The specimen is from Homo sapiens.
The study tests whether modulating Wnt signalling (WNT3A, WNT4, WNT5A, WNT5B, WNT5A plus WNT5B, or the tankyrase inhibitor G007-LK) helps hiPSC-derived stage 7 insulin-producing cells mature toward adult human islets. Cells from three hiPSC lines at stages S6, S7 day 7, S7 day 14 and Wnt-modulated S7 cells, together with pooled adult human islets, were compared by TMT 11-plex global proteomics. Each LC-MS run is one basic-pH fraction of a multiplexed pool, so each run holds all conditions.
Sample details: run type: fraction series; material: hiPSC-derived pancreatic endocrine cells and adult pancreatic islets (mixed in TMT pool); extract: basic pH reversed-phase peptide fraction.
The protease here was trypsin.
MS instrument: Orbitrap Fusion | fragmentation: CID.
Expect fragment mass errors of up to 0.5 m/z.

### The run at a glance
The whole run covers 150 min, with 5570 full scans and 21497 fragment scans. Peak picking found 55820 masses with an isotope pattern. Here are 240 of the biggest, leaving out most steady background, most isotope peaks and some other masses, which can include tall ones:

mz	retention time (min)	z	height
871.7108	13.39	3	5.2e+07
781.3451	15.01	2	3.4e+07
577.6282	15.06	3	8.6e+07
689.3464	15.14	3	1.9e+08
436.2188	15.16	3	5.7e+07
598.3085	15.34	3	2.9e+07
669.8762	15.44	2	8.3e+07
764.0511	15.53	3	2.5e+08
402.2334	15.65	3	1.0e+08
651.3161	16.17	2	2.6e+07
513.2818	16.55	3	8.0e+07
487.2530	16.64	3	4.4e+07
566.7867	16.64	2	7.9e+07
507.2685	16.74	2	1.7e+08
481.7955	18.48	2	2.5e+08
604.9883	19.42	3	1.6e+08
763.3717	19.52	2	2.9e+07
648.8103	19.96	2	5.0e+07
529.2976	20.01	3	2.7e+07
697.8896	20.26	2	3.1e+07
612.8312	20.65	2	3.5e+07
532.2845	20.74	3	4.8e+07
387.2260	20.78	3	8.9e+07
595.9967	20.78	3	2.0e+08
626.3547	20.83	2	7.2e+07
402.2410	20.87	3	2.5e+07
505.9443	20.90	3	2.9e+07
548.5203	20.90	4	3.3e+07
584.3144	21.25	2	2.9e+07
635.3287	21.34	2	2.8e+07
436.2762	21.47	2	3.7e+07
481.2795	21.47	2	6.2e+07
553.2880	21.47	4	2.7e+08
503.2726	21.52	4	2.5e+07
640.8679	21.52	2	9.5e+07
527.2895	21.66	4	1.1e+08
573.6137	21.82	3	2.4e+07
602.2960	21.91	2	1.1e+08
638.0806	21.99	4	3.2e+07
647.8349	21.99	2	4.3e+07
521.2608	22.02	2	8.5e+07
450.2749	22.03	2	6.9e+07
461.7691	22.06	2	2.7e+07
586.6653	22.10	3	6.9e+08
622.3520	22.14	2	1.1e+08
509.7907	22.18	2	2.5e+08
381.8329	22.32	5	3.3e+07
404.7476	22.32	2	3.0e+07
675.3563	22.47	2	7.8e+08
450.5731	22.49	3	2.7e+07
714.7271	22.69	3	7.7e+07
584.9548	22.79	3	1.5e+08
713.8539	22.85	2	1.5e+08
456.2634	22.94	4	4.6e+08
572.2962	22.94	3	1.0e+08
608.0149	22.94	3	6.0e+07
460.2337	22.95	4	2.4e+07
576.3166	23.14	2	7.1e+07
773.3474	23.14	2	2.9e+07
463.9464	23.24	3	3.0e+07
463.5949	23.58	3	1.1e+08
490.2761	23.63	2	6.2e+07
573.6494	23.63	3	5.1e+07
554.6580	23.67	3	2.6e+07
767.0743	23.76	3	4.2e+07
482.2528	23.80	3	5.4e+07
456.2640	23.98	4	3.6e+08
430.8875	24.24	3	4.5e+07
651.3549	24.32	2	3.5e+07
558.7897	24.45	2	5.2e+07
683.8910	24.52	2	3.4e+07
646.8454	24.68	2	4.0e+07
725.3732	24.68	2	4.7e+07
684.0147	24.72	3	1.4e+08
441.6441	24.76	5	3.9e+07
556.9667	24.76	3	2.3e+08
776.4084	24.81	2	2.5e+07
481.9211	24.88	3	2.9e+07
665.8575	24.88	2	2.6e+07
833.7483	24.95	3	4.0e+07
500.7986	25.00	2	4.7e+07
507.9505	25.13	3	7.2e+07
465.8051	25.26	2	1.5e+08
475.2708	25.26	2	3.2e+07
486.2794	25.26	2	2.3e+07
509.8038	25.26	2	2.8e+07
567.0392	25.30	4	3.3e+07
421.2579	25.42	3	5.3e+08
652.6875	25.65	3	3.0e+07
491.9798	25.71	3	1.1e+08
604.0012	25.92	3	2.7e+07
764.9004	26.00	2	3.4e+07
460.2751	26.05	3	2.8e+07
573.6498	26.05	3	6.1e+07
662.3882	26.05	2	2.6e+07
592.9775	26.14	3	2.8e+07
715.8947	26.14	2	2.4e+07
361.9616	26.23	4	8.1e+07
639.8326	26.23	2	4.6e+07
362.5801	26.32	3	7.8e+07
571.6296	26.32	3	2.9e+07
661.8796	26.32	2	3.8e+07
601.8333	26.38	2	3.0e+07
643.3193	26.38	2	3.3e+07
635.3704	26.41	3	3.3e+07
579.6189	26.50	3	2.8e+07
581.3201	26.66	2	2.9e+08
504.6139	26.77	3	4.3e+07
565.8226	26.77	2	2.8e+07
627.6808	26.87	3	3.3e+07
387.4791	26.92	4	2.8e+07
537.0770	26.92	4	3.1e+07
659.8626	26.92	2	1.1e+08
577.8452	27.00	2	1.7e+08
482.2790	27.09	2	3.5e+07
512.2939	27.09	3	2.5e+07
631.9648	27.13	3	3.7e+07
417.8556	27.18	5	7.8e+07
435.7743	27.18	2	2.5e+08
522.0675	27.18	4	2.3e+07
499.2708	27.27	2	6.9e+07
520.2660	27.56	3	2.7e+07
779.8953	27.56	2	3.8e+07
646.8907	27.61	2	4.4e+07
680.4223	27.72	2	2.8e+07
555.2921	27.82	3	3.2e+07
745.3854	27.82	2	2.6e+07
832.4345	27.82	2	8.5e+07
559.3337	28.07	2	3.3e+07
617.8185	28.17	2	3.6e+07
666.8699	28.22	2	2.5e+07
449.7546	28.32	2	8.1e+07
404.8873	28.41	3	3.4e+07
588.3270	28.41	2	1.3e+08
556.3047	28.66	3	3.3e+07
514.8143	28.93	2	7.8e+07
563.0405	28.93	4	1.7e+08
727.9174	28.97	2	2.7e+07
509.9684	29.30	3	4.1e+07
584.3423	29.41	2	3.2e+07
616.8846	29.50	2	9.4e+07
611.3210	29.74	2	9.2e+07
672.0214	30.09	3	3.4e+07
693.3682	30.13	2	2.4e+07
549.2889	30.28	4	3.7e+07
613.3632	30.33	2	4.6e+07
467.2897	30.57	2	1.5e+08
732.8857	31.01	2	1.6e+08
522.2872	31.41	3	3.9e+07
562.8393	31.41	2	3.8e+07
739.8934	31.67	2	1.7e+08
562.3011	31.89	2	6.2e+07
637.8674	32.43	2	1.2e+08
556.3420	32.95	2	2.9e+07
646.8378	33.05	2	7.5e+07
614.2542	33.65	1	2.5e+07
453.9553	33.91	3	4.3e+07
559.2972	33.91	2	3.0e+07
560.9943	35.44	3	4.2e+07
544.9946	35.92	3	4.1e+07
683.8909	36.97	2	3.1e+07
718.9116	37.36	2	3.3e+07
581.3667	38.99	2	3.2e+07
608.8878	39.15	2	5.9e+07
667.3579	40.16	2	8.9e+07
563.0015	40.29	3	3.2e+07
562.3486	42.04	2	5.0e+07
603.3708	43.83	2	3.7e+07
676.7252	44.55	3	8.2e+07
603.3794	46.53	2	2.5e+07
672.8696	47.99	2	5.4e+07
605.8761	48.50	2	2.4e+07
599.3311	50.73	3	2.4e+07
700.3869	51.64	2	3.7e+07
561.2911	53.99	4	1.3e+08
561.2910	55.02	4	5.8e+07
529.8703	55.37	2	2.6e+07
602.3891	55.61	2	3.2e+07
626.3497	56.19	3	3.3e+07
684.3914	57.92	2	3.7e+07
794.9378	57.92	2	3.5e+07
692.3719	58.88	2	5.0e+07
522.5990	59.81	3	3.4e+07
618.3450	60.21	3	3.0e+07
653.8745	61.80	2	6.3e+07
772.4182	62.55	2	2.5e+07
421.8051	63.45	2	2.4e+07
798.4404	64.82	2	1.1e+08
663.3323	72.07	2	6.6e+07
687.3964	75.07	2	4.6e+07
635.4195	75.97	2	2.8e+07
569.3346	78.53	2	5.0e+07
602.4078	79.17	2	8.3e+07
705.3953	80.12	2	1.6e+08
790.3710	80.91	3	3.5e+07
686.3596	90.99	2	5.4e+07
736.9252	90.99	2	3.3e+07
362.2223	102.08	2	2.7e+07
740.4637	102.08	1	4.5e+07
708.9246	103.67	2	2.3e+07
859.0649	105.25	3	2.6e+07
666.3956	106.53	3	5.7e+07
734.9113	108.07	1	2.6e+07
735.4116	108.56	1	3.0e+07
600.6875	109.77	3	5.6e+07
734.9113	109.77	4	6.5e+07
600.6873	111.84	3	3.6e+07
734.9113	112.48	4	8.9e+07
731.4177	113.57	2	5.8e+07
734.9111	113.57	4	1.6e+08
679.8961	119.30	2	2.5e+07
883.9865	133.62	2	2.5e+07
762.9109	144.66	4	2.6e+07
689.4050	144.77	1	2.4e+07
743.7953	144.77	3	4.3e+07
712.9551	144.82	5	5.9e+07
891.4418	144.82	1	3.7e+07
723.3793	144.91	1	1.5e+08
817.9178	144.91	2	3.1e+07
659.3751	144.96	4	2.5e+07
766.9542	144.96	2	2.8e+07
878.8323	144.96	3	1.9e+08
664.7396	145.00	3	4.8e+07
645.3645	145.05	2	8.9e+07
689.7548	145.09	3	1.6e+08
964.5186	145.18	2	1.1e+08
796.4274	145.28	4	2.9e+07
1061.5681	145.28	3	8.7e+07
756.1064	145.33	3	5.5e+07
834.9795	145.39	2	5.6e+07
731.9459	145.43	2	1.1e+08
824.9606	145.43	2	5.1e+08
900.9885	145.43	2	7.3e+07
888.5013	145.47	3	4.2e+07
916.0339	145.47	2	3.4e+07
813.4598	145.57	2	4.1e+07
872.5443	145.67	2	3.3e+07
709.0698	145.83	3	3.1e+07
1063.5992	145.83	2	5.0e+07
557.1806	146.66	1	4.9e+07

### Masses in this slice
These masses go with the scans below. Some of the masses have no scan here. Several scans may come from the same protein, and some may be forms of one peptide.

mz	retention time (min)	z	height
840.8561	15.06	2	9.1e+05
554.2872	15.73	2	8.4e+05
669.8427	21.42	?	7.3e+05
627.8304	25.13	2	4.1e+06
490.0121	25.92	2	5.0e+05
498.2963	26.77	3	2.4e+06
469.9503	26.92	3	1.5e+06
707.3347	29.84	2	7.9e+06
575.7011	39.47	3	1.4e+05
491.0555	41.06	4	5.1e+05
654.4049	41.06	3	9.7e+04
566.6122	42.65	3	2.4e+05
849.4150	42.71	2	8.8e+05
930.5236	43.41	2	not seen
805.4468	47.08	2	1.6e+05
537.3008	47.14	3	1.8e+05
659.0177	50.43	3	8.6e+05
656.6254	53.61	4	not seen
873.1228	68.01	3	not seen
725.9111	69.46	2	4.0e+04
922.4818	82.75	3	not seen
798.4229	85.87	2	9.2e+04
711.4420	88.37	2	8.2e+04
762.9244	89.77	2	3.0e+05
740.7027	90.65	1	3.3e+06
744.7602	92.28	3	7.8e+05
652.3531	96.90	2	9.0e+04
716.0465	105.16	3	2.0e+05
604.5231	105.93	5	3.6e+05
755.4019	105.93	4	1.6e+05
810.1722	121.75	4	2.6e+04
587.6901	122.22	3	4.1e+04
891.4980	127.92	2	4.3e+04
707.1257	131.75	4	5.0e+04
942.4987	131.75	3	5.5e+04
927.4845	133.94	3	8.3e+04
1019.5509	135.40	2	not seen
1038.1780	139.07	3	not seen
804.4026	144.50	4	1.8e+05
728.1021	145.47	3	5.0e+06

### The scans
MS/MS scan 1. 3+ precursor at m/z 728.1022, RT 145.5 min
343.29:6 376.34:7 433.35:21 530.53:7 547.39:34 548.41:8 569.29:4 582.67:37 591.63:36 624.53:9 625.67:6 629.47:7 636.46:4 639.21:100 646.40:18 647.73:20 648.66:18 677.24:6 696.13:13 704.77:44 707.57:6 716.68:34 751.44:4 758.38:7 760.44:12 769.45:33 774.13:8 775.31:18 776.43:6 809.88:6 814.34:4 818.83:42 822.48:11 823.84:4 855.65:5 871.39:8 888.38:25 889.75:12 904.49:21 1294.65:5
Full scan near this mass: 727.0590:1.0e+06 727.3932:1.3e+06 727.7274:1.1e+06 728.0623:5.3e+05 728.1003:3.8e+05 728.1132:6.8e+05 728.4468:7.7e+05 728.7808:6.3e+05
Best hit: [TMT6plex]-LLLSIPHSDLLDYPK[TMT6plex]
Match probability: 30%
Runners-up: another sequence or form (prob. 70%)
Peaks accounted for: 636.46 [y3], 751.44 [y4], 343.29 [b1], 569.29 [b3], 769.45 [b5], 716.68 [b11(2+)], 774.13 [b12(2+)], 904.49 [b14(2+)]

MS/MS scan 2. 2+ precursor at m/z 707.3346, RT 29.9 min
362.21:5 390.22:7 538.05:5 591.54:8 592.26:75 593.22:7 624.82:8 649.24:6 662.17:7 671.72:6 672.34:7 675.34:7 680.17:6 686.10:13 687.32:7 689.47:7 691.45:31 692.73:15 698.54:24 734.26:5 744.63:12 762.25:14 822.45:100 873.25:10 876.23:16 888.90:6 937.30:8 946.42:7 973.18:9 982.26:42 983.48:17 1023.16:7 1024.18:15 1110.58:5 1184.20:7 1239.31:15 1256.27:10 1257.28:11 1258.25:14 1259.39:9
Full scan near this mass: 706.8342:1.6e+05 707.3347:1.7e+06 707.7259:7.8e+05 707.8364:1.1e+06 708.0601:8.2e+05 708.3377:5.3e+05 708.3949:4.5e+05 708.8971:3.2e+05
Best hit: [TMT6plex]-C[Carbamidomethyl]SDGINFSER
Match probability: 99%
Peaks accounted for: 538.05 [y4], 822.45 [y7], 937.30 [y8], 1024.18 [y9], 390.22 [b1], 592.26 [b3], 649.24 [b4], 762.25 [b5], 876.23 [b6], 1023.16 [b7], 1110.58 [b8], 1239.31 [b9], 362.21 [a1], 734.26 [a5], 698.54 [parent-H2O(2+)], 593.22 [b3 isotope]

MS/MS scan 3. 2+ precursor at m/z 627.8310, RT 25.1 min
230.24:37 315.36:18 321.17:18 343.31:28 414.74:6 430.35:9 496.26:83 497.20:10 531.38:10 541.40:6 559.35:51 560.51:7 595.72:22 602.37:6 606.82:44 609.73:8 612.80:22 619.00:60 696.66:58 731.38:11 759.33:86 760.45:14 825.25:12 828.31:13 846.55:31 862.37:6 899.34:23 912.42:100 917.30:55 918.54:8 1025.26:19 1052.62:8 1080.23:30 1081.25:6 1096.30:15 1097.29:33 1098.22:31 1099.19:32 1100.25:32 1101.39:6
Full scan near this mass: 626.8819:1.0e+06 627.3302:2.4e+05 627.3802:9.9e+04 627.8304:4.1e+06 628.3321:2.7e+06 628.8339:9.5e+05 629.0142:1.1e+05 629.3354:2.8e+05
Best hit: [TMT6plex]-ISEAESAYR
Match probability: 99%
Peaks accounted for: 496.26 [y4], 696.66 [y6], 825.25 [y7], 912.42 [y8], 343.31 [b1], 430.35 [b2], 559.35 [b3], 759.33 [b5], 846.55 [b6], 917.30 [b7], 321.17 [y2-NH3], 541.40 [b3-H2O], 828.31 [b6-H2O], 899.34 [b7-H2O], 315.36 [a1], 531.38 [a3], 602.37 [a4], 731.38 [a5], 1052.62 [a8], 619.00 [parent-H2O(2+)], 497.20 [y4 isotope], 560.51 [b3 isotope], 760.45 [b5 isotope]

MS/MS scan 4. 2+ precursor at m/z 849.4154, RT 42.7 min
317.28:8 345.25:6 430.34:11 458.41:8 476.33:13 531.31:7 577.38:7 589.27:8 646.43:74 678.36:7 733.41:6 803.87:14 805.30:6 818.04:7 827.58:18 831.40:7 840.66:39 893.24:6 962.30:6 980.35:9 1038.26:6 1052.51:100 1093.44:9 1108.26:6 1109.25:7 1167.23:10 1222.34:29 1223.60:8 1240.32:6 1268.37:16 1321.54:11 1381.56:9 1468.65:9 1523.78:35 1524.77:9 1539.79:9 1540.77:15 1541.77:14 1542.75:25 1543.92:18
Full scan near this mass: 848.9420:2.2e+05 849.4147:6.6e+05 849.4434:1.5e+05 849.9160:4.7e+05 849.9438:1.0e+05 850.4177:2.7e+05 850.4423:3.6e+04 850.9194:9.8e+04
Best hit: [TMT6plex]-SLTDSC[Carbamidomethyl]SLEVSDR
Match probability: 99%
Peaks accounted for: 476.33 [y4], 805.30 [y7], 1052.51 [y9], 1167.23 [y10], 1268.37 [y11], 1381.56 [y12], 317.28 [b1], 430.34 [b2], 531.31 [b3], 646.43 [b4], 733.41 [b5], 893.24 [b6], 980.35 [b7], 1093.44 [b8], 1222.34 [b9], 1321.54 [b10], 1523.78 [b12], 962.30 [b7-H2O], 840.66 [parent-H2O(2+)], 1524.77 [b12 isotope]

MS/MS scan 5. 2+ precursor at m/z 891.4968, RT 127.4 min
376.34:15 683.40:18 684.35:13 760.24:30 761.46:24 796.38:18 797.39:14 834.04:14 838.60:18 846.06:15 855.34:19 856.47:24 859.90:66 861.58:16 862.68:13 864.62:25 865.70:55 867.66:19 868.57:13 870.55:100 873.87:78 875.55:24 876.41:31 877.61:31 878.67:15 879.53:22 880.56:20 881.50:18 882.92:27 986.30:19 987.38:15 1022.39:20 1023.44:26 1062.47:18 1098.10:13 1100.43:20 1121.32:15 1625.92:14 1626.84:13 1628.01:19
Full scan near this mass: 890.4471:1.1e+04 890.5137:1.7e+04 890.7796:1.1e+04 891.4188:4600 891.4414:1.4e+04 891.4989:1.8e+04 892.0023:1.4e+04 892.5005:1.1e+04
Best hit: [TMT6plex]-TQEGDILLFC[Carbamidomethyl]K[TMT6plex]
Match probability: 99%
Peaks accounted for: 376.34 [y1], 683.40 [y3], 796.38 [y4], 1022.39 [y6], 760.24 [b5], 986.30 [b7], 855.34 [b6-H2O], 987.38 [b7 isotope]

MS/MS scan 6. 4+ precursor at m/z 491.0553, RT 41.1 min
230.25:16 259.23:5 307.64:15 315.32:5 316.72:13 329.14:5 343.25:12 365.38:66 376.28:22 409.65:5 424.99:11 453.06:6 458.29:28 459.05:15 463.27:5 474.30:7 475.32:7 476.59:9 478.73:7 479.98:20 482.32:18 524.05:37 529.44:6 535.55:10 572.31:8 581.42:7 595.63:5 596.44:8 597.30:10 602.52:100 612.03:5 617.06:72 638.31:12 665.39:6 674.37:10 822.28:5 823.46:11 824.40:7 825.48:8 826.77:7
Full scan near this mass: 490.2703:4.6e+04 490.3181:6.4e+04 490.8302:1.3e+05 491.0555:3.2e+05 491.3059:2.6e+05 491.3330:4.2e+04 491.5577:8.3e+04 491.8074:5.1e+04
Best hit: [TMT6plex]-IRDDADK[TMT6plex]TVIK[TMT6plex]
Match probability: 99%
Peaks accounted for: 376.28 [y1], 524.05 [y5(2+)], 581.42 [y6(2+)], 617.06 [y7(2+)], 674.37 [y8(2+)], 343.25 [b1], 307.64 [b3(2+)], 365.38 [b4(2+)], 458.29 [b6(2+)], 424.99 [b7(3+)], 482.32 [b2-NH3], 596.44 [b3-H2O], 597.30 [b3-NH3], 315.32 [a1]

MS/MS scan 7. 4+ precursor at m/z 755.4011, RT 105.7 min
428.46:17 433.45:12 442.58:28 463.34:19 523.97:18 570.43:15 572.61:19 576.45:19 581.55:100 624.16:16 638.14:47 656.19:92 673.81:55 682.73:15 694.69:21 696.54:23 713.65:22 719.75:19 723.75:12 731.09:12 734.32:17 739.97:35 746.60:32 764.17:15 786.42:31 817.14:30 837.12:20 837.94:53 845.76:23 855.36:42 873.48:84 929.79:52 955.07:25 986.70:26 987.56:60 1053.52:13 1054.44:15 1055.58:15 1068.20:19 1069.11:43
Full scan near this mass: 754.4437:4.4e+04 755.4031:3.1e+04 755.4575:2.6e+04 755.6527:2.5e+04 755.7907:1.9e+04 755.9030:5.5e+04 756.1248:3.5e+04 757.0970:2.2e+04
Best hit: [TMT6plex]-VNESSHYDLAFTDVHFK[TMT6plex]PGQIR
Match probability: 99%
Peaks accounted for: 570.43 [y5], 656.19 [y9(2+)], 713.65 [y10(2+)], 764.17 [y11(2+)], 837.94 [y12(2+)], 873.48 [y13(2+)], 929.79 [y14(2+)], 523.97 [b7(2+)], 581.55 [b8(2+)], 638.14 [b9(2+)], 673.81 [b10(2+)], 855.36 [b13(2+)], 746.60 [b5 or b11(2+)]

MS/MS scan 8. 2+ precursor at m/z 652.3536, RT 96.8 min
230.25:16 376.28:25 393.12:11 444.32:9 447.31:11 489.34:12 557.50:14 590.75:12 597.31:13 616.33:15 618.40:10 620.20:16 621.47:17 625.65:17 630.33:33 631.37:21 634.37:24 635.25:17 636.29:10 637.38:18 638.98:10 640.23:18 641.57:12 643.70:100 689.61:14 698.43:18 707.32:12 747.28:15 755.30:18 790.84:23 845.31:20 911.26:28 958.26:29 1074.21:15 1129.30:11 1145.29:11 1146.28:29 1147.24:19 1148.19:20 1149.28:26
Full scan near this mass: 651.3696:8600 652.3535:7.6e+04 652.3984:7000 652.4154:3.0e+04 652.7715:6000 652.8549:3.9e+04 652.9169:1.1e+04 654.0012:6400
Best hit: [TMT6plex]-YGFTFLGNR
Match probability: 99%
Peaks accounted for: 230.25 [y4(2+)], 707.32 [y6], 911.26 [y8], 393.12 [b1], 597.31 [b3], 845.31 [b5], 958.26 [b6], 1129.30 [b8]

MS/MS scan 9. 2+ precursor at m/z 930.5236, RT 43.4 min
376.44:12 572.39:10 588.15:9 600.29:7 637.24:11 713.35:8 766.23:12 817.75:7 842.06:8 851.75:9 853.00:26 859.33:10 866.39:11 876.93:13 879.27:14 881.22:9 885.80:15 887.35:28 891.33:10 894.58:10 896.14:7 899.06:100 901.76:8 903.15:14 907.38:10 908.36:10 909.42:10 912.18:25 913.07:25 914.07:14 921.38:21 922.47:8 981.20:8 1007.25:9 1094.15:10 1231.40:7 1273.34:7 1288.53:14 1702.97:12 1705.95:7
Best hit: [TMT6plex]-TIQGHLQSENFK[TMT6plex]
Match probability: 99%
Peaks accounted for: 637.24 [y3], 853.00 [y5], 981.20 [y6], 1231.40 [y8], 1288.53 [y9], 572.39 [b3], 879.27 [b6], 1007.25 [b7], 766.23 [y4 or b5], 1094.15 [y7 or b8], 921.38 [parent-H2O(2+)]

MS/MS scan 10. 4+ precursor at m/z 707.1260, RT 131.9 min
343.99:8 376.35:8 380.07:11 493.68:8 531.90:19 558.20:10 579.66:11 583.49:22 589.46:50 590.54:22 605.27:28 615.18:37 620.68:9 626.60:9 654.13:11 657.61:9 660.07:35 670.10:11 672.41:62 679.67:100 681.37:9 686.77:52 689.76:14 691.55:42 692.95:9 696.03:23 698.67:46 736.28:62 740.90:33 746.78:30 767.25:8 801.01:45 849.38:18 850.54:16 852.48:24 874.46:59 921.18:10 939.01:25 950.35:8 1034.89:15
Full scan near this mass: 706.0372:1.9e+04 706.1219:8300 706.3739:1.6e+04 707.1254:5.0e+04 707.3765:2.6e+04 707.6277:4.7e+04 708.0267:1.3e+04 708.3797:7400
Best hit: [TMT6plex]-LFVPYTEM[Oxidation]EIENEQVEK[TMT6plex]PR
Match probability: 99%
Peaks accounted for: 380.07 [y4(2+)], 615.18 [y8(2+)], 679.67 [y9(2+)], 736.28 [y10(2+)], 660.07 [y14(3+)], 746.78 [y16(3+)], 589.46 [b3], 849.38 [b5], 921.18 [b13(2+)], 1034.89 [b15(2+)], 590.54 [b3 isotope]

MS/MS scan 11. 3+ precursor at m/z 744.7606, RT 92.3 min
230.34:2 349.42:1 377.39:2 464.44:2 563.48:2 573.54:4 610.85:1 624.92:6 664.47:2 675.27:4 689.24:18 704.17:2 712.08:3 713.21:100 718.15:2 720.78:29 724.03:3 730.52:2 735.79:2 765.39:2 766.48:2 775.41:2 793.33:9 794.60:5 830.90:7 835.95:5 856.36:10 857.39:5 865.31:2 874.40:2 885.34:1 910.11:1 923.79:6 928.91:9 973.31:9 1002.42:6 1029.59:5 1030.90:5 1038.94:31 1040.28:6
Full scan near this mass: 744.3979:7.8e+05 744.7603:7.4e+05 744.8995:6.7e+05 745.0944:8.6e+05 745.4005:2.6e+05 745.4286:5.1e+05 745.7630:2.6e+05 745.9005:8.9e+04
Best hit: [TMT6plex]-FSVTEPK[TMT6plex]EPGESVVIR
Match probability: 99%
Peaks accounted for: 573.54 [y5], 856.36 [y8], 720.78 [y11(2+)], 928.91 [y15(2+)], 377.39 [b1], 464.44 [b2], 563.48 [b3], 664.47 [b4], 793.33 [b5], 689.24 [b8(2+)], 923.79 [b13(2+)], 973.31 [b14(2+)], 1029.59 [b15(2+)], 775.41 [b5-H2O], 857.39 [y8 isotope]

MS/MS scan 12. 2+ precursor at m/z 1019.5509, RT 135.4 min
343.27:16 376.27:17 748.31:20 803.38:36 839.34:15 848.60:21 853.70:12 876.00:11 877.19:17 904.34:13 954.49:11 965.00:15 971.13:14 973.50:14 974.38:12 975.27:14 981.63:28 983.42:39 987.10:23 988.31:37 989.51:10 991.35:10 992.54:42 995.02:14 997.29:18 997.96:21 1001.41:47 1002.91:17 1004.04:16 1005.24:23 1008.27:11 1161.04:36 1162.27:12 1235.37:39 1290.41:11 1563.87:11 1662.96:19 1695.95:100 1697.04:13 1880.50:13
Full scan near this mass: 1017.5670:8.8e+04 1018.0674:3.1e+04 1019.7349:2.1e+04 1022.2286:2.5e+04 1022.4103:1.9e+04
Best hit: [TMT6plex]-LPFTDTEQEC[Carbamidomethyl]LVK[TMT6plex]
Match probability: 99%
Peaks accounted for: 376.27 [y1], 748.31 [y4], 877.19 [y5], 1235.37 [y8], 1695.95 [y12], 848.60 [y12(2+)], 343.27 [b1], 803.38 [b5], 904.34 [b6], 1290.41 [b9], 1563.87 [b11], 1662.96 [b12], 839.34 [y12-H2O(2+)], 1697.04 [y12 isotope]

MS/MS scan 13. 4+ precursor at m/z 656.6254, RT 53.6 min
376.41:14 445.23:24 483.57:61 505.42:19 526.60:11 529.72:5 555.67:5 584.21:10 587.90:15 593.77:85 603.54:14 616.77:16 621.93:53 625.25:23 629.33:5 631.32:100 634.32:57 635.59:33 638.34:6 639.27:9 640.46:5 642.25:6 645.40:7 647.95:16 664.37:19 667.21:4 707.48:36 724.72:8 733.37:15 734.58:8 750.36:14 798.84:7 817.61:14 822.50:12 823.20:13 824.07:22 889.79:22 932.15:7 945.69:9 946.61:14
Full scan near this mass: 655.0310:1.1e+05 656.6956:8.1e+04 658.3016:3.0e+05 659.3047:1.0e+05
Best hit: [TMT6plex]-C[Carbamidomethyl]LK[TMT6plex]K[TMT6plex]DDESNLVEEK[TMT6plex]
Match probability: 99%
Peaks accounted for: 376.41 [y1], 505.42 [y2], 634.32 [y3], 733.37 [y4], 667.21 [b5(2+)], 724.72 [b6(2+)], 526.60 [b7(3+)], 889.79 [b9(2+)], 593.77 [b9(3+)], 631.32 [b10(3+)], 664.37 [b11(3+)], 707.48 [b12(3+)], 750.36 [b13(3+)]

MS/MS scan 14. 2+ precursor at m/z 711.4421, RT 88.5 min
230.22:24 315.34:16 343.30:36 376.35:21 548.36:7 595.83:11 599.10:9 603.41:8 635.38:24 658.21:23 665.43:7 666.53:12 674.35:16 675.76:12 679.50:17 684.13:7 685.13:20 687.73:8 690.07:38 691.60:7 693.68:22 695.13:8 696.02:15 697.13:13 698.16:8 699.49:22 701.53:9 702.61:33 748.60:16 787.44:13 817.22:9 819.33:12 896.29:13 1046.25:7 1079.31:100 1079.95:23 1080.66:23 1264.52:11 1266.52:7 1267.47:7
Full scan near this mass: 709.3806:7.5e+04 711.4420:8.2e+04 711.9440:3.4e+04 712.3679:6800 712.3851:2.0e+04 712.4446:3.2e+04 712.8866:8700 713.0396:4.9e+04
Best hit: [TMT6plex]-LPYAISTAK[TMT6plex]
Match probability: 99%
Peaks accounted for: 376.35 [y1], 548.36 [y3], 635.38 [y4], 748.60 [y5], 819.33 [y6], 1079.31 [y8], 343.30 [b1], 603.41 [b3], 674.35 [b4], 787.44 [b5], 315.34 [a1], 702.61 [parent-H2O(2+)]

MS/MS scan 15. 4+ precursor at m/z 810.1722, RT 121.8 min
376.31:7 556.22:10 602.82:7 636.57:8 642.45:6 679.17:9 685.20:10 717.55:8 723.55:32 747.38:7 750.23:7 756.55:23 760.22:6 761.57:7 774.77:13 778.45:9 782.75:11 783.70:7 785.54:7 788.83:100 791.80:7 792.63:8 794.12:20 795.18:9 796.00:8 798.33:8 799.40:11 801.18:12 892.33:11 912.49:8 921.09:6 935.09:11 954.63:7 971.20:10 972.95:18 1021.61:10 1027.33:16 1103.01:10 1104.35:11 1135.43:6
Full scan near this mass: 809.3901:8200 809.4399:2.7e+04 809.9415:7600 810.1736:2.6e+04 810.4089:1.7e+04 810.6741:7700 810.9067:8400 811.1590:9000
Best hit: [TMT6plex]-NLVHSGATK[TMT6plex]GEISATQDVM[Oxidation]MEEIFR
Match probability: 45%
Runners-up: [TMT6plex]-NLVHSGATK[TMT6plex]GEISATQDVMM[Oxidation]EEIFR (prob. 45%)
Positional isomers that this scan does not fully resolve.
Peaks accounted for under the best match: 971.20 [y7], 801.18 [y19(3+)], 912.49 [b14(2+)], 1027.33 [b16(2+)], 685.20 [b16(3+)], 723.55 [b17(3+)], 756.55 [b18(3+)], 892.33 [b21(3+)], 972.95 [b23(3+)], 556.22 [b3 or b12(3+)]

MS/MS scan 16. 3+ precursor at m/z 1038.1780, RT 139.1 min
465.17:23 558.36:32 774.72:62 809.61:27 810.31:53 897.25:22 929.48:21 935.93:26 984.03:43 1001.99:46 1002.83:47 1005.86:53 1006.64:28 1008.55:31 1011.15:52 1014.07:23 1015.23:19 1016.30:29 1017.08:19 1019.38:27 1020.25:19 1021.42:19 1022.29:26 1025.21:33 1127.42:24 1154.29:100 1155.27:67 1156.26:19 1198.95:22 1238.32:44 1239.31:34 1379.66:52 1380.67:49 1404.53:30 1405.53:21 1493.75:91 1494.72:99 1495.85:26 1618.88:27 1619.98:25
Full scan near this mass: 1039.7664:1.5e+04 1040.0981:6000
Best hit: [TMT6plex]-EAQPELQEPQPAAPGTP[Oxidation]GGFSEVMGSALA isolated at M+1
Match probability: 55%
Runners-up: [TMT6plex]-EAQPELQEPQPAAP[Oxidation]GTPGGFSEVMGSALA isolated at M+1 (prob. 25%); [TMT6plex]-EAQPELQEPQPAAPGTPGGFSEVM[Oxidation]GSALA isolated at M+1 (prob. 5%)
Positional isomers that this scan does not fully resolve.
Peaks accounted for under the best match: 1011.15 [y10], 1238.32 [y13], 1493.75 [y16], 558.36 [b3], 897.25 [b6], 1025.21 [b7], 1154.29 [b8], 1379.66 [b10], 1618.88 [b13], 1022.29 [b18(2+)], 1155.27 [b8 isotope], 1239.31 [y13 isotope], 1380.67 [b10 isotope], 1494.72 [y16 isotope], 1619.98 [b13 isotope]

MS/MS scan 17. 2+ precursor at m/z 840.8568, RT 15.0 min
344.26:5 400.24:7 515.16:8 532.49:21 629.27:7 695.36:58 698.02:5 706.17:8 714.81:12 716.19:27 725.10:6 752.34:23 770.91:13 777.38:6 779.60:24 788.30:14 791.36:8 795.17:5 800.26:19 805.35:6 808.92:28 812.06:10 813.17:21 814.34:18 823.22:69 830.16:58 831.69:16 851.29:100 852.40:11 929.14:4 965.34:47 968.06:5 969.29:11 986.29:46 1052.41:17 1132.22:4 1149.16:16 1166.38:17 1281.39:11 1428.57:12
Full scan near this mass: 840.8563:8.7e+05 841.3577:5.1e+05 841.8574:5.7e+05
Best hit: [TMT6plex]-NSTYGVNSNDM[Oxidation]M[Oxidation]S
Match probability: 99%
Peaks accounted for: 400.24 [y3], 629.27 [y5], 716.19 [y6], 830.16 [y7], 929.14 [y8], 986.29 [y9], 1149.16 [y10], 344.26 [b1], 532.49 [b3], 695.36 [b4], 752.34 [b5], 851.29 [b6], 965.34 [b7], 1052.41 [b8], 1166.38 [b9], 1281.39 [b10], 1428.57 [b11], 698.02 [y6-H2O], 812.06 [y7-H2O], 813.17 [y7-NH3], 968.06 [y9-H2O], 969.29 [y9-NH3], 1132.22 [y10-NH3], 515.16 [y4 or b3-NH3], 831.69 [parent-H2O(2+)], 852.40 [b6 isotope]

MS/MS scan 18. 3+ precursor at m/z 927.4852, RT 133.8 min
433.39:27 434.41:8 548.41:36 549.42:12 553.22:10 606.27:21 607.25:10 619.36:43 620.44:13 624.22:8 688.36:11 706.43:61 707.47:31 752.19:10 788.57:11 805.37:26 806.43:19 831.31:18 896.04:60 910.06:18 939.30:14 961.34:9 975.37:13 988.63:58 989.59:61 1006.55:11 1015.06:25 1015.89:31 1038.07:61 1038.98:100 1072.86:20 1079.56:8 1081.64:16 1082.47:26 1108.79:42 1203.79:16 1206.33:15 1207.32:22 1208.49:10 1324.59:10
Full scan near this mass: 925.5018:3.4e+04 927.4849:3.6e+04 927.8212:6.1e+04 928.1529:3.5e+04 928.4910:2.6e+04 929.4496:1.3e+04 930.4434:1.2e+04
Best hit: [Acetyl]-M[Oxidation]DFTAQPK[TMT6plex]PATALC[Carbamidomethyl]GVVSADGK[TMT6plex]
Match probability: 99%
Peaks accounted for: 433.39 [y2], 548.41 [y3], 619.36 [y4], 706.43 [y5], 805.37 [y6], 961.34 [y8], 1015.06 [y16(2+)], 1079.56 [y17(2+)], 553.22 [b4], 624.22 [b5], 752.19 [b6], 939.30 [b15(2+)], 988.63 [b16(2+)], 1038.07 [b17(2+)], 1081.64 [b18(2+)], 606.27 [b5-H2O], 831.31 [b7-H2O], 434.41 [y2 isotope], 549.42 [y3 isotope], 607.25 [b5-H2O isotope], 620.44 [y4 isotope], 707.47 [y5 isotope]

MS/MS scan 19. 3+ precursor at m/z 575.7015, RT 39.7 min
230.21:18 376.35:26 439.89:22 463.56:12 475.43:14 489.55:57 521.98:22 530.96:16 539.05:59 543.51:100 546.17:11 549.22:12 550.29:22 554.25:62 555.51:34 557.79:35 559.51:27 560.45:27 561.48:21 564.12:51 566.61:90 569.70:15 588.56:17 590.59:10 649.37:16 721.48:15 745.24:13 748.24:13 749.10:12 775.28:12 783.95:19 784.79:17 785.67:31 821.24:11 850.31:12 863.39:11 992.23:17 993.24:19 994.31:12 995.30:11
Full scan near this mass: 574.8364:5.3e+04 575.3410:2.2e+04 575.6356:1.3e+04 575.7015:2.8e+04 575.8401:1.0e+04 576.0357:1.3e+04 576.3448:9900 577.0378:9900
Best hit: [TMT6plex]-K[TMT6plex]QYVVVSSK[TMT6plex]
Match probability: 99%
Peaks accounted for: 376.35 [y1], 550.29 [y3], 649.37 [y4], 439.89 [b3(2+)], 489.55 [b4(2+)], 539.05 [b5(2+)], 588.56 [b6(2+)], 559.51 [a1]

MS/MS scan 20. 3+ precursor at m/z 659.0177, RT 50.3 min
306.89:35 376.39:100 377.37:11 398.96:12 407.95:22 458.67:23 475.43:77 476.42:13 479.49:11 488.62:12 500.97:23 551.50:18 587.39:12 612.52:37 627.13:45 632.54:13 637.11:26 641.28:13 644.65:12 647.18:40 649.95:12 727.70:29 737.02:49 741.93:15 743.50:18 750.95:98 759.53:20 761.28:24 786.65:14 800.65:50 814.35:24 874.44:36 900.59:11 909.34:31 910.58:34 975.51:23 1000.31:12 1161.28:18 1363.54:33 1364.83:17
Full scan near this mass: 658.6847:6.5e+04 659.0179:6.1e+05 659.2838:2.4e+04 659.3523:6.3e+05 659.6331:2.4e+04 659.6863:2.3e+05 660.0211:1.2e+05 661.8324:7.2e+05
Best hit: [TMT6plex]-IDESSLTGESDHVK[TMT6plex]
Match probability: 99%
Peaks accounted for: 376.39 [y1], 475.43 [y2], 612.52 [y3], 306.89 [y3(2+)], 814.35 [y5], 407.95 [y5(2+)], 1000.31 [y7], 500.97 [y7(2+)], 551.50 [y8(2+)], 759.53 [y12(2+)], 587.39 [b3], 761.28 [b5], 874.44 [b6], 975.51 [b7], 488.62 [b7(2+)], 1363.54 [b11], 750.95 [b12(2+)], 800.65 [b13(2+)], 743.50 [b5-H2O], 479.49 [b7-H2O(2+)], 741.93 [b12-H2O(2+)], 377.37 [y1 isotope], 476.42 [y2 isotope]

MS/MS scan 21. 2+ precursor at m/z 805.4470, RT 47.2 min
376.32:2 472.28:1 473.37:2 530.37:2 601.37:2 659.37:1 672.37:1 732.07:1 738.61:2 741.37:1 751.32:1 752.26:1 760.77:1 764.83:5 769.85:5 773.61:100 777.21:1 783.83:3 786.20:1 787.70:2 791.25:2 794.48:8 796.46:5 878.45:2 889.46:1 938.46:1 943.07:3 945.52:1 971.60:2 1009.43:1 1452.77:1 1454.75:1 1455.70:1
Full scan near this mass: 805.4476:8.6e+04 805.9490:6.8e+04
Best hit: [TMT6plex]-LEEANSM[Oxidation]LTK[TMT6plex]
Match probability: 90%
Peaks accounted for: 472.28 [b2], 601.37 [b3], 672.37 [b4], 796.46 [parent-H2O(2+)]

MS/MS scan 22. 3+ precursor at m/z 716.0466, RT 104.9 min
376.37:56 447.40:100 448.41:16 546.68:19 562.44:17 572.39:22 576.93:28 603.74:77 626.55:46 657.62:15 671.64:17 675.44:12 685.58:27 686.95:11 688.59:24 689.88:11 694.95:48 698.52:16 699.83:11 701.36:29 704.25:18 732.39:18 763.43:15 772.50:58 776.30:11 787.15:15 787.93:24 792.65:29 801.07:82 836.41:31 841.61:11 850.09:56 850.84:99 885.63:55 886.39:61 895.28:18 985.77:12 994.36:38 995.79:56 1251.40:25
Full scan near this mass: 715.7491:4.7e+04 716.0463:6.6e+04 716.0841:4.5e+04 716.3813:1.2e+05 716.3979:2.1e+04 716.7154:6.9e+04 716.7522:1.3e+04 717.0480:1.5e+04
Best hit: [TMT6plex]-ELGQGSFGM[Oxidation]VYEGVAK[TMT6plex]
Match probability: 99%
Peaks accounted for: 376.37 [y1], 447.40 [y2], 732.39 [y5], 895.28 [y6], 994.36 [y7], 576.93 [b9(2+)], 1251.40 [b10], 626.55 [b10(2+)], 772.50 [b12(2+)], 801.07 [b13(2+)], 850.84 [b14(2+)], 886.39 [b15(2+)], 562.44 [y8-H2O(2+)], 763.43 [b12-H2O(2+)], 841.61 [b14-H2O(2+)], 448.41 [y2 isotope]

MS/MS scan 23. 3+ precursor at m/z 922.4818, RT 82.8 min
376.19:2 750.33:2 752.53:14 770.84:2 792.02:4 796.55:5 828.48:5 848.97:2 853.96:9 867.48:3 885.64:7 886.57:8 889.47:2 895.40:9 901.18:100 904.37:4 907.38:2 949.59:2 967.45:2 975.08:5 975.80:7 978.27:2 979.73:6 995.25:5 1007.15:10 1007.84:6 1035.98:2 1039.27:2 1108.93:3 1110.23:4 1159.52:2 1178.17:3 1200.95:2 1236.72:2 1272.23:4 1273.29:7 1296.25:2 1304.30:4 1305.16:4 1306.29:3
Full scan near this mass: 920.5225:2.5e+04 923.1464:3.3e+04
Best hit: [TMT6plex]-AM[Oxidation]TFTAVSEK[TMT6plex]DDQDGAFTK[TMT6plex]
Match probability: 99%
Peaks accounted for: 376.19 [y1], 752.53 [y5], 867.48 [y6], 995.25 [y7], 792.02 [y10(2+)], 1108.93 [y16(2+)], 967.45 [b7], 828.48 [b11(2+)], 1007.15 [b14(2+)]

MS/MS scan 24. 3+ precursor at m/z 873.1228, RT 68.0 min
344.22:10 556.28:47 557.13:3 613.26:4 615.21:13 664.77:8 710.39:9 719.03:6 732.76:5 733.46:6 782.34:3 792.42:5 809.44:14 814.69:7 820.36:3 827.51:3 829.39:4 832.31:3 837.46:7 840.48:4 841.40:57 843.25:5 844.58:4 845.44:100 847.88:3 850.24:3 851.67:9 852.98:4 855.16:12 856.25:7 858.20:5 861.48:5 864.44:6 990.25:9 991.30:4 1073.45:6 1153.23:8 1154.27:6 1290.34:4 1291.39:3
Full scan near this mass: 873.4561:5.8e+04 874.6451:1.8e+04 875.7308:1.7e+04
Best hit: [TMT6plex]-SRDALTQINVHYGGVQNLC[Carbamidomethyl]SR
Match probability: 90%
Peaks accounted for: 990.25 [y9], 615.21 [b9(2+)], 664.77 [b10(2+)], 814.69 [b12(2+)], 843.25 [b13(2+)], 845.44 [a6], 991.30 [y9 isotope]

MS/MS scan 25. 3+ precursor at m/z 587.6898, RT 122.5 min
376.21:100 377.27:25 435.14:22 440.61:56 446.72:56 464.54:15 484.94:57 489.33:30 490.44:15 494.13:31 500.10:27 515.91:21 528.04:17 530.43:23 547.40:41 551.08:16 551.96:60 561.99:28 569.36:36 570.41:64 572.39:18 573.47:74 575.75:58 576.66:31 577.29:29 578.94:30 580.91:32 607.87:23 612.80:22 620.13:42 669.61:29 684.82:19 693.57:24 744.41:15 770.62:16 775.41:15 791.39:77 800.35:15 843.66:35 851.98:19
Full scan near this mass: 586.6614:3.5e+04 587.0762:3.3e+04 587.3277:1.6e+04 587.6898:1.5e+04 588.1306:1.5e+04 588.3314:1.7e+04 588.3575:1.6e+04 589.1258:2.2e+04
Best hit: unassigned

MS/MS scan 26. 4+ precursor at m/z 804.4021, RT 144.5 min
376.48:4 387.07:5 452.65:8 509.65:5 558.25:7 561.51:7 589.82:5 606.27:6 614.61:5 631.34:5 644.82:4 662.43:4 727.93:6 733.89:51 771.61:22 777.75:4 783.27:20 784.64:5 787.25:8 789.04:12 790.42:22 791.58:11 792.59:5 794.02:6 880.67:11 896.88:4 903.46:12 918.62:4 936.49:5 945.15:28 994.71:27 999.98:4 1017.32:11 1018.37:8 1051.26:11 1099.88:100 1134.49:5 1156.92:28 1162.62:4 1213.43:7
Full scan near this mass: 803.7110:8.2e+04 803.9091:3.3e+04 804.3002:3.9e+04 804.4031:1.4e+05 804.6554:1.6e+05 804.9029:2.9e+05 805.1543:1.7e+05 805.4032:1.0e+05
Best hit: [TMT6plex]-M[Oxidation]LATQLNPLVEEEQLSSNC[Carbamidomethyl]VC[Carbamidomethyl]QIHR
Match probability: 90%
Peaks accounted for: 880.67 [y14(2+)], 945.15 [y15(2+)], 994.71 [y16(2+)], 1051.26 [y17(2+)], 1099.88 [y18(2+)], 1156.92 [y19(2+)], 771.61 [y19(3+)], 662.43 [b4], 790.42 [b5], 903.46 [b6], 1017.32 [b7], 791.58 [b5 isotope], 1018.37 [b7 isotope]

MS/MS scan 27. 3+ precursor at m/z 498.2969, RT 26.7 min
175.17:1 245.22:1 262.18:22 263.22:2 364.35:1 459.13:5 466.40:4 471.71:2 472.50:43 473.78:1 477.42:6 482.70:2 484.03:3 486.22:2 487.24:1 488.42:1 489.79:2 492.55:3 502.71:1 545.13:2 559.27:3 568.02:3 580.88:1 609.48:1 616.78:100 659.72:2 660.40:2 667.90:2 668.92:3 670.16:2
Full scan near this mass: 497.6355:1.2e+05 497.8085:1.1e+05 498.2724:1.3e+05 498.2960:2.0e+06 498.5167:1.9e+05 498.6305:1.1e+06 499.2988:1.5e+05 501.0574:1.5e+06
Best hit: [TMT6plex]-K[TMT6plex]SLESIN[Deamidated]SR
Match probability: 85%
Runners-up: another sequence or form (prob. 15%)
Peaks accounted for: 262.18 [y2], 459.13 [b4(2+)], 616.78 [b7(2+)], 492.55 [parent-H2O(3+)]

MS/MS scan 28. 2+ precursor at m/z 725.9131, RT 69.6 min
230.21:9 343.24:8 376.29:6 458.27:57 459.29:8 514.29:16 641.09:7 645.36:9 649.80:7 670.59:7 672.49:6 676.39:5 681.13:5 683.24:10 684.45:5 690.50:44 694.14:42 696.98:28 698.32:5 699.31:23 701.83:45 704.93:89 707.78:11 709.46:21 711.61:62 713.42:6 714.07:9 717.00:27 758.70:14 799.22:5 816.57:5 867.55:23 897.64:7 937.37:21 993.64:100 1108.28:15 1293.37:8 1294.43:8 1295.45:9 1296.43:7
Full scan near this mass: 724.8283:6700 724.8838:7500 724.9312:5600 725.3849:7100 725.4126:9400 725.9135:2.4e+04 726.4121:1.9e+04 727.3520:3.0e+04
Best hit: [TMT6plex]-LDPAALSPANPR
Match probability: 90%
Peaks accounted for: 641.09 [y6], 993.64 [y10], 1108.28 [y11], 343.24 [b1], 458.27 [b2], 897.64 [b7], 717.00 [parent-H2O(2+)], 459.29 [b2 isotope]

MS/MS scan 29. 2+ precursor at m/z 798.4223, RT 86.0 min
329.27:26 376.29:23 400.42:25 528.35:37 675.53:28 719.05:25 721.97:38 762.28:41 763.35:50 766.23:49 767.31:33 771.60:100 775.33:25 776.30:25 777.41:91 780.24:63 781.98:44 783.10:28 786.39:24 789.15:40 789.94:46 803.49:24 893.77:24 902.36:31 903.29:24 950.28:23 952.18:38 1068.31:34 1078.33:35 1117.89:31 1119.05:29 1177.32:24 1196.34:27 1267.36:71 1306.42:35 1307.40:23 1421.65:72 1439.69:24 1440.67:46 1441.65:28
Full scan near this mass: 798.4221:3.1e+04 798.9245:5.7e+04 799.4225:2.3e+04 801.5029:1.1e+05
Best hit: [TMT6plex]-VAQFQFQVEDR
Match probability: 99%
Peaks accounted for: 1068.31 [y8], 1196.34 [y9], 1267.36 [y10], 329.27 [b1], 528.35 [b3], 675.53 [b4], 803.49 [b5], 950.28 [b6], 1078.33 [b7], 1177.32 [b8], 1306.42 [b9], 1421.65 [b10], 786.39 [b5-NH3], 775.33 [a5 or y6-H2O], 789.15 [parent-H2O(2+)], 1307.40 [b9 isotope]

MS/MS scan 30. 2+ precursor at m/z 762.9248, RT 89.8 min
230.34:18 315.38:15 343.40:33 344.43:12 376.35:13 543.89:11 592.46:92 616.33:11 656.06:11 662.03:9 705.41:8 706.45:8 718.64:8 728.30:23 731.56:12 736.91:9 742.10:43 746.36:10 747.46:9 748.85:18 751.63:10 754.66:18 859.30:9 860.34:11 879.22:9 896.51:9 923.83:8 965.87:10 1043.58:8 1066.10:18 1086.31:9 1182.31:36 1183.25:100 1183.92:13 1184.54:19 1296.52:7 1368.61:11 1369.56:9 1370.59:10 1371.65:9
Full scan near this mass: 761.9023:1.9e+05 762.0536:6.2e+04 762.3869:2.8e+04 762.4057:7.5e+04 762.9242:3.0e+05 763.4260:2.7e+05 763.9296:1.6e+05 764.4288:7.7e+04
Best hit: [TMT6plex]-LPPELGSGC[Carbamidomethyl]PLR
Match probability: 90%
Peaks accounted for: 746.36 [y7], 859.30 [y8], 1182.31 [y11], 343.40 [b1], 728.30 [y7-H2O], 315.38 [a1], 751.63 [a5]

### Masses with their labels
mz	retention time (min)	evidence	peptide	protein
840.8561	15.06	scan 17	[TMT6plex]-NSTYGVNSNDM[Oxidation]M[Oxidation]S	XPO7
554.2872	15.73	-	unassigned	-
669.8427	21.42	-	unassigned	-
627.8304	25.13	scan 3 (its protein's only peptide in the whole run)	[TMT6plex]-ISEAESAYR	TMTC2 (rests on one peptide)
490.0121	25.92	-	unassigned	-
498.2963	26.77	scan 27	[TMT6plex]-K[TMT6plex]SLESIN[Deamidated]SR	RPL30
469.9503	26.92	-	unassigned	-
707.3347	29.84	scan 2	[TMT6plex]-C[Carbamidomethyl]SDGINFSER	FREM2
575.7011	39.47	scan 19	[TMT6plex]-K[TMT6plex]QYVVVSSK[TMT6plex]	ROCK1
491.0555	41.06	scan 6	[TMT6plex]-IRDDADK[TMT6plex]TVIK[TMT6plex]	FREM2
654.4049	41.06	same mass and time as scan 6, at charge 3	[TMT6plex]-IRDDADK[TMT6plex]TVIK[TMT6plex]	FREM2
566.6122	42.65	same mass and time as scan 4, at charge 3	[TMT6plex]-SLTDSC[Carbamidomethyl]SLEVSDR	FREM2
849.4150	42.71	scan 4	[TMT6plex]-SLTDSC[Carbamidomethyl]SLEVSDR	FREM2
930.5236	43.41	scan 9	[TMT6plex]-TIQGHLQSENFK[TMT6plex]	U2SURP
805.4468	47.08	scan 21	[TMT6plex]-LEEANSM[Oxidation]LTK[TMT6plex]	ROCK1
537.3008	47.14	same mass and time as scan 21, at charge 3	[TMT6plex]-LEEANSM[Oxidation]LTK[TMT6plex]	ROCK1
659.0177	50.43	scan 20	[TMT6plex]-IDESSLTGESDHVK[TMT6plex]	ATP2B4 (or a close relative)
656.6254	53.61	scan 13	[TMT6plex]-C[Carbamidomethyl]LK[TMT6plex]K[TMT6plex]DDESNLVEEK[TMT6plex]	KLC1
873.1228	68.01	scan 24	[TMT6plex]-SRDALTQINVHYGGVQNLC[Carbamidomethyl]SR	ATP2B4
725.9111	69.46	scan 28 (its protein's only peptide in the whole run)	[TMT6plex]-LDPAALSPANPR	PITPNM3 (rests on one peptide)
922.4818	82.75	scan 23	[TMT6plex]-AM[Oxidation]TFTAVSEK[TMT6plex]DDQDGAFTK[TMT6plex]	BLMH
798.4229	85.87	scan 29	[TMT6plex]-VAQFQFQVEDR	FREM2
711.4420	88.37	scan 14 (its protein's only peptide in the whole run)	[TMT6plex]-LPYAISTAK[TMT6plex]	RIN2 (rests on one peptide)
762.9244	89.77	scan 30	[TMT6plex]-LPPELGSGC[Carbamidomethyl]PLR	FREM2
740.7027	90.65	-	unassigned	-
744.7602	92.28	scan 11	[TMT6plex]-FSVTEPK[TMT6plex]EPGESVVIR	FREM2
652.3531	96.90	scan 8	[TMT6plex]-YGFTFLGNR	ATP11C
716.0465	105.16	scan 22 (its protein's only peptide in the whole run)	[TMT6plex]-ELGQGSFGM[Oxidation]VYEGVAK[TMT6plex]	IGF1R (rests on one peptide)
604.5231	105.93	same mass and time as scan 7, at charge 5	[TMT6plex]-VNESSHYDLAFTDVHFK[TMT6plex]PGQIR	TPP2
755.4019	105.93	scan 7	[TMT6plex]-VNESSHYDLAFTDVHFK[TMT6plex]PGQIR	TPP2
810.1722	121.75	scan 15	[TMT6plex]-NLVHSGATK[TMT6plex]GEISATQDVM[Oxidation]MEEIFR (site uncertain)	BLMH
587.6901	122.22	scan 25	unassigned	-
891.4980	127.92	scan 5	[TMT6plex]-TQEGDILLFC[Carbamidomethyl]K[TMT6plex]	ATP11C
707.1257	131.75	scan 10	[TMT6plex]-LFVPYTEM[Oxidation]EIENEQVEK[TMT6plex]PR	CHM
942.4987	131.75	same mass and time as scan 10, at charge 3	[TMT6plex]-LFVPYTEM[Oxidation]EIENEQVEK[TMT6plex]PR	CHM
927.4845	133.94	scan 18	[Acetyl]-M[Oxidation]DFTAQPK[TMT6plex]PATALC[Carbamidomethyl]GVVSADGK[TMT6plex]	PDS5A
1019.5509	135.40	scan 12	[TMT6plex]-LPFTDTEQEC[Carbamidomethyl]LVK[TMT6plex]	AHCTF1
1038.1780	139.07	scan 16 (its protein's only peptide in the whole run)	[TMT6plex]-EAQPELQEPQPAAPGTP[Oxidation]GGFSEVMGSALA isolated at M+1 (site uncertain)	DUS1L (rests on one peptide)
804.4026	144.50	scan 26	[TMT6plex]-M[Oxidation]LATQLNPLVEEEQLSSNC[Carbamidomethyl]VC[Carbamidomethyl]QIHR	RPA1
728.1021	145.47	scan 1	[TMT6plex]-LLLSIPHSDLLDYPK[TMT6plex] (only a guess)	XPO7, if the peptide is right

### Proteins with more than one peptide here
- Scans 2, 4, 6, 11, 29 and 30: 6 peptides of FRAS1-related extracellular matrix protein 2 (FREM2, Q5SZK8). These scans cover residues 699-710, 799-809, 909-921, 1167-1176, 2242-2252 and 2258-2273 of its 3169 residues.
- Scans 5 and 8: 2 peptides of Phospholipid-transporting ATPase IG (ATP11C, Q8NB49). These scans cover residues 511-519 and 556-566 of its 1132 residues.
- Scans 15 and 23: 2 peptides of Bleomycin hydrolase (BLMH, Q13867). These scans cover residues 194-218 and 373-391 of its 455 residues.
- Scans 19 and 21: 2 peptides of Rho-associated protein kinase 1 (ROCK1, Q13464). These scans cover residues 941-950 and 1140-1148 of its 1354 residues.
- Scans 20 and 24: 2 peptides of Plasma membrane calcium-transporting ATPase 4 (ATP2B4, P23634). These scans cover residues 37-57 and 234-247 of its 1241 residues. 1 of the peptides could also come from a close relative.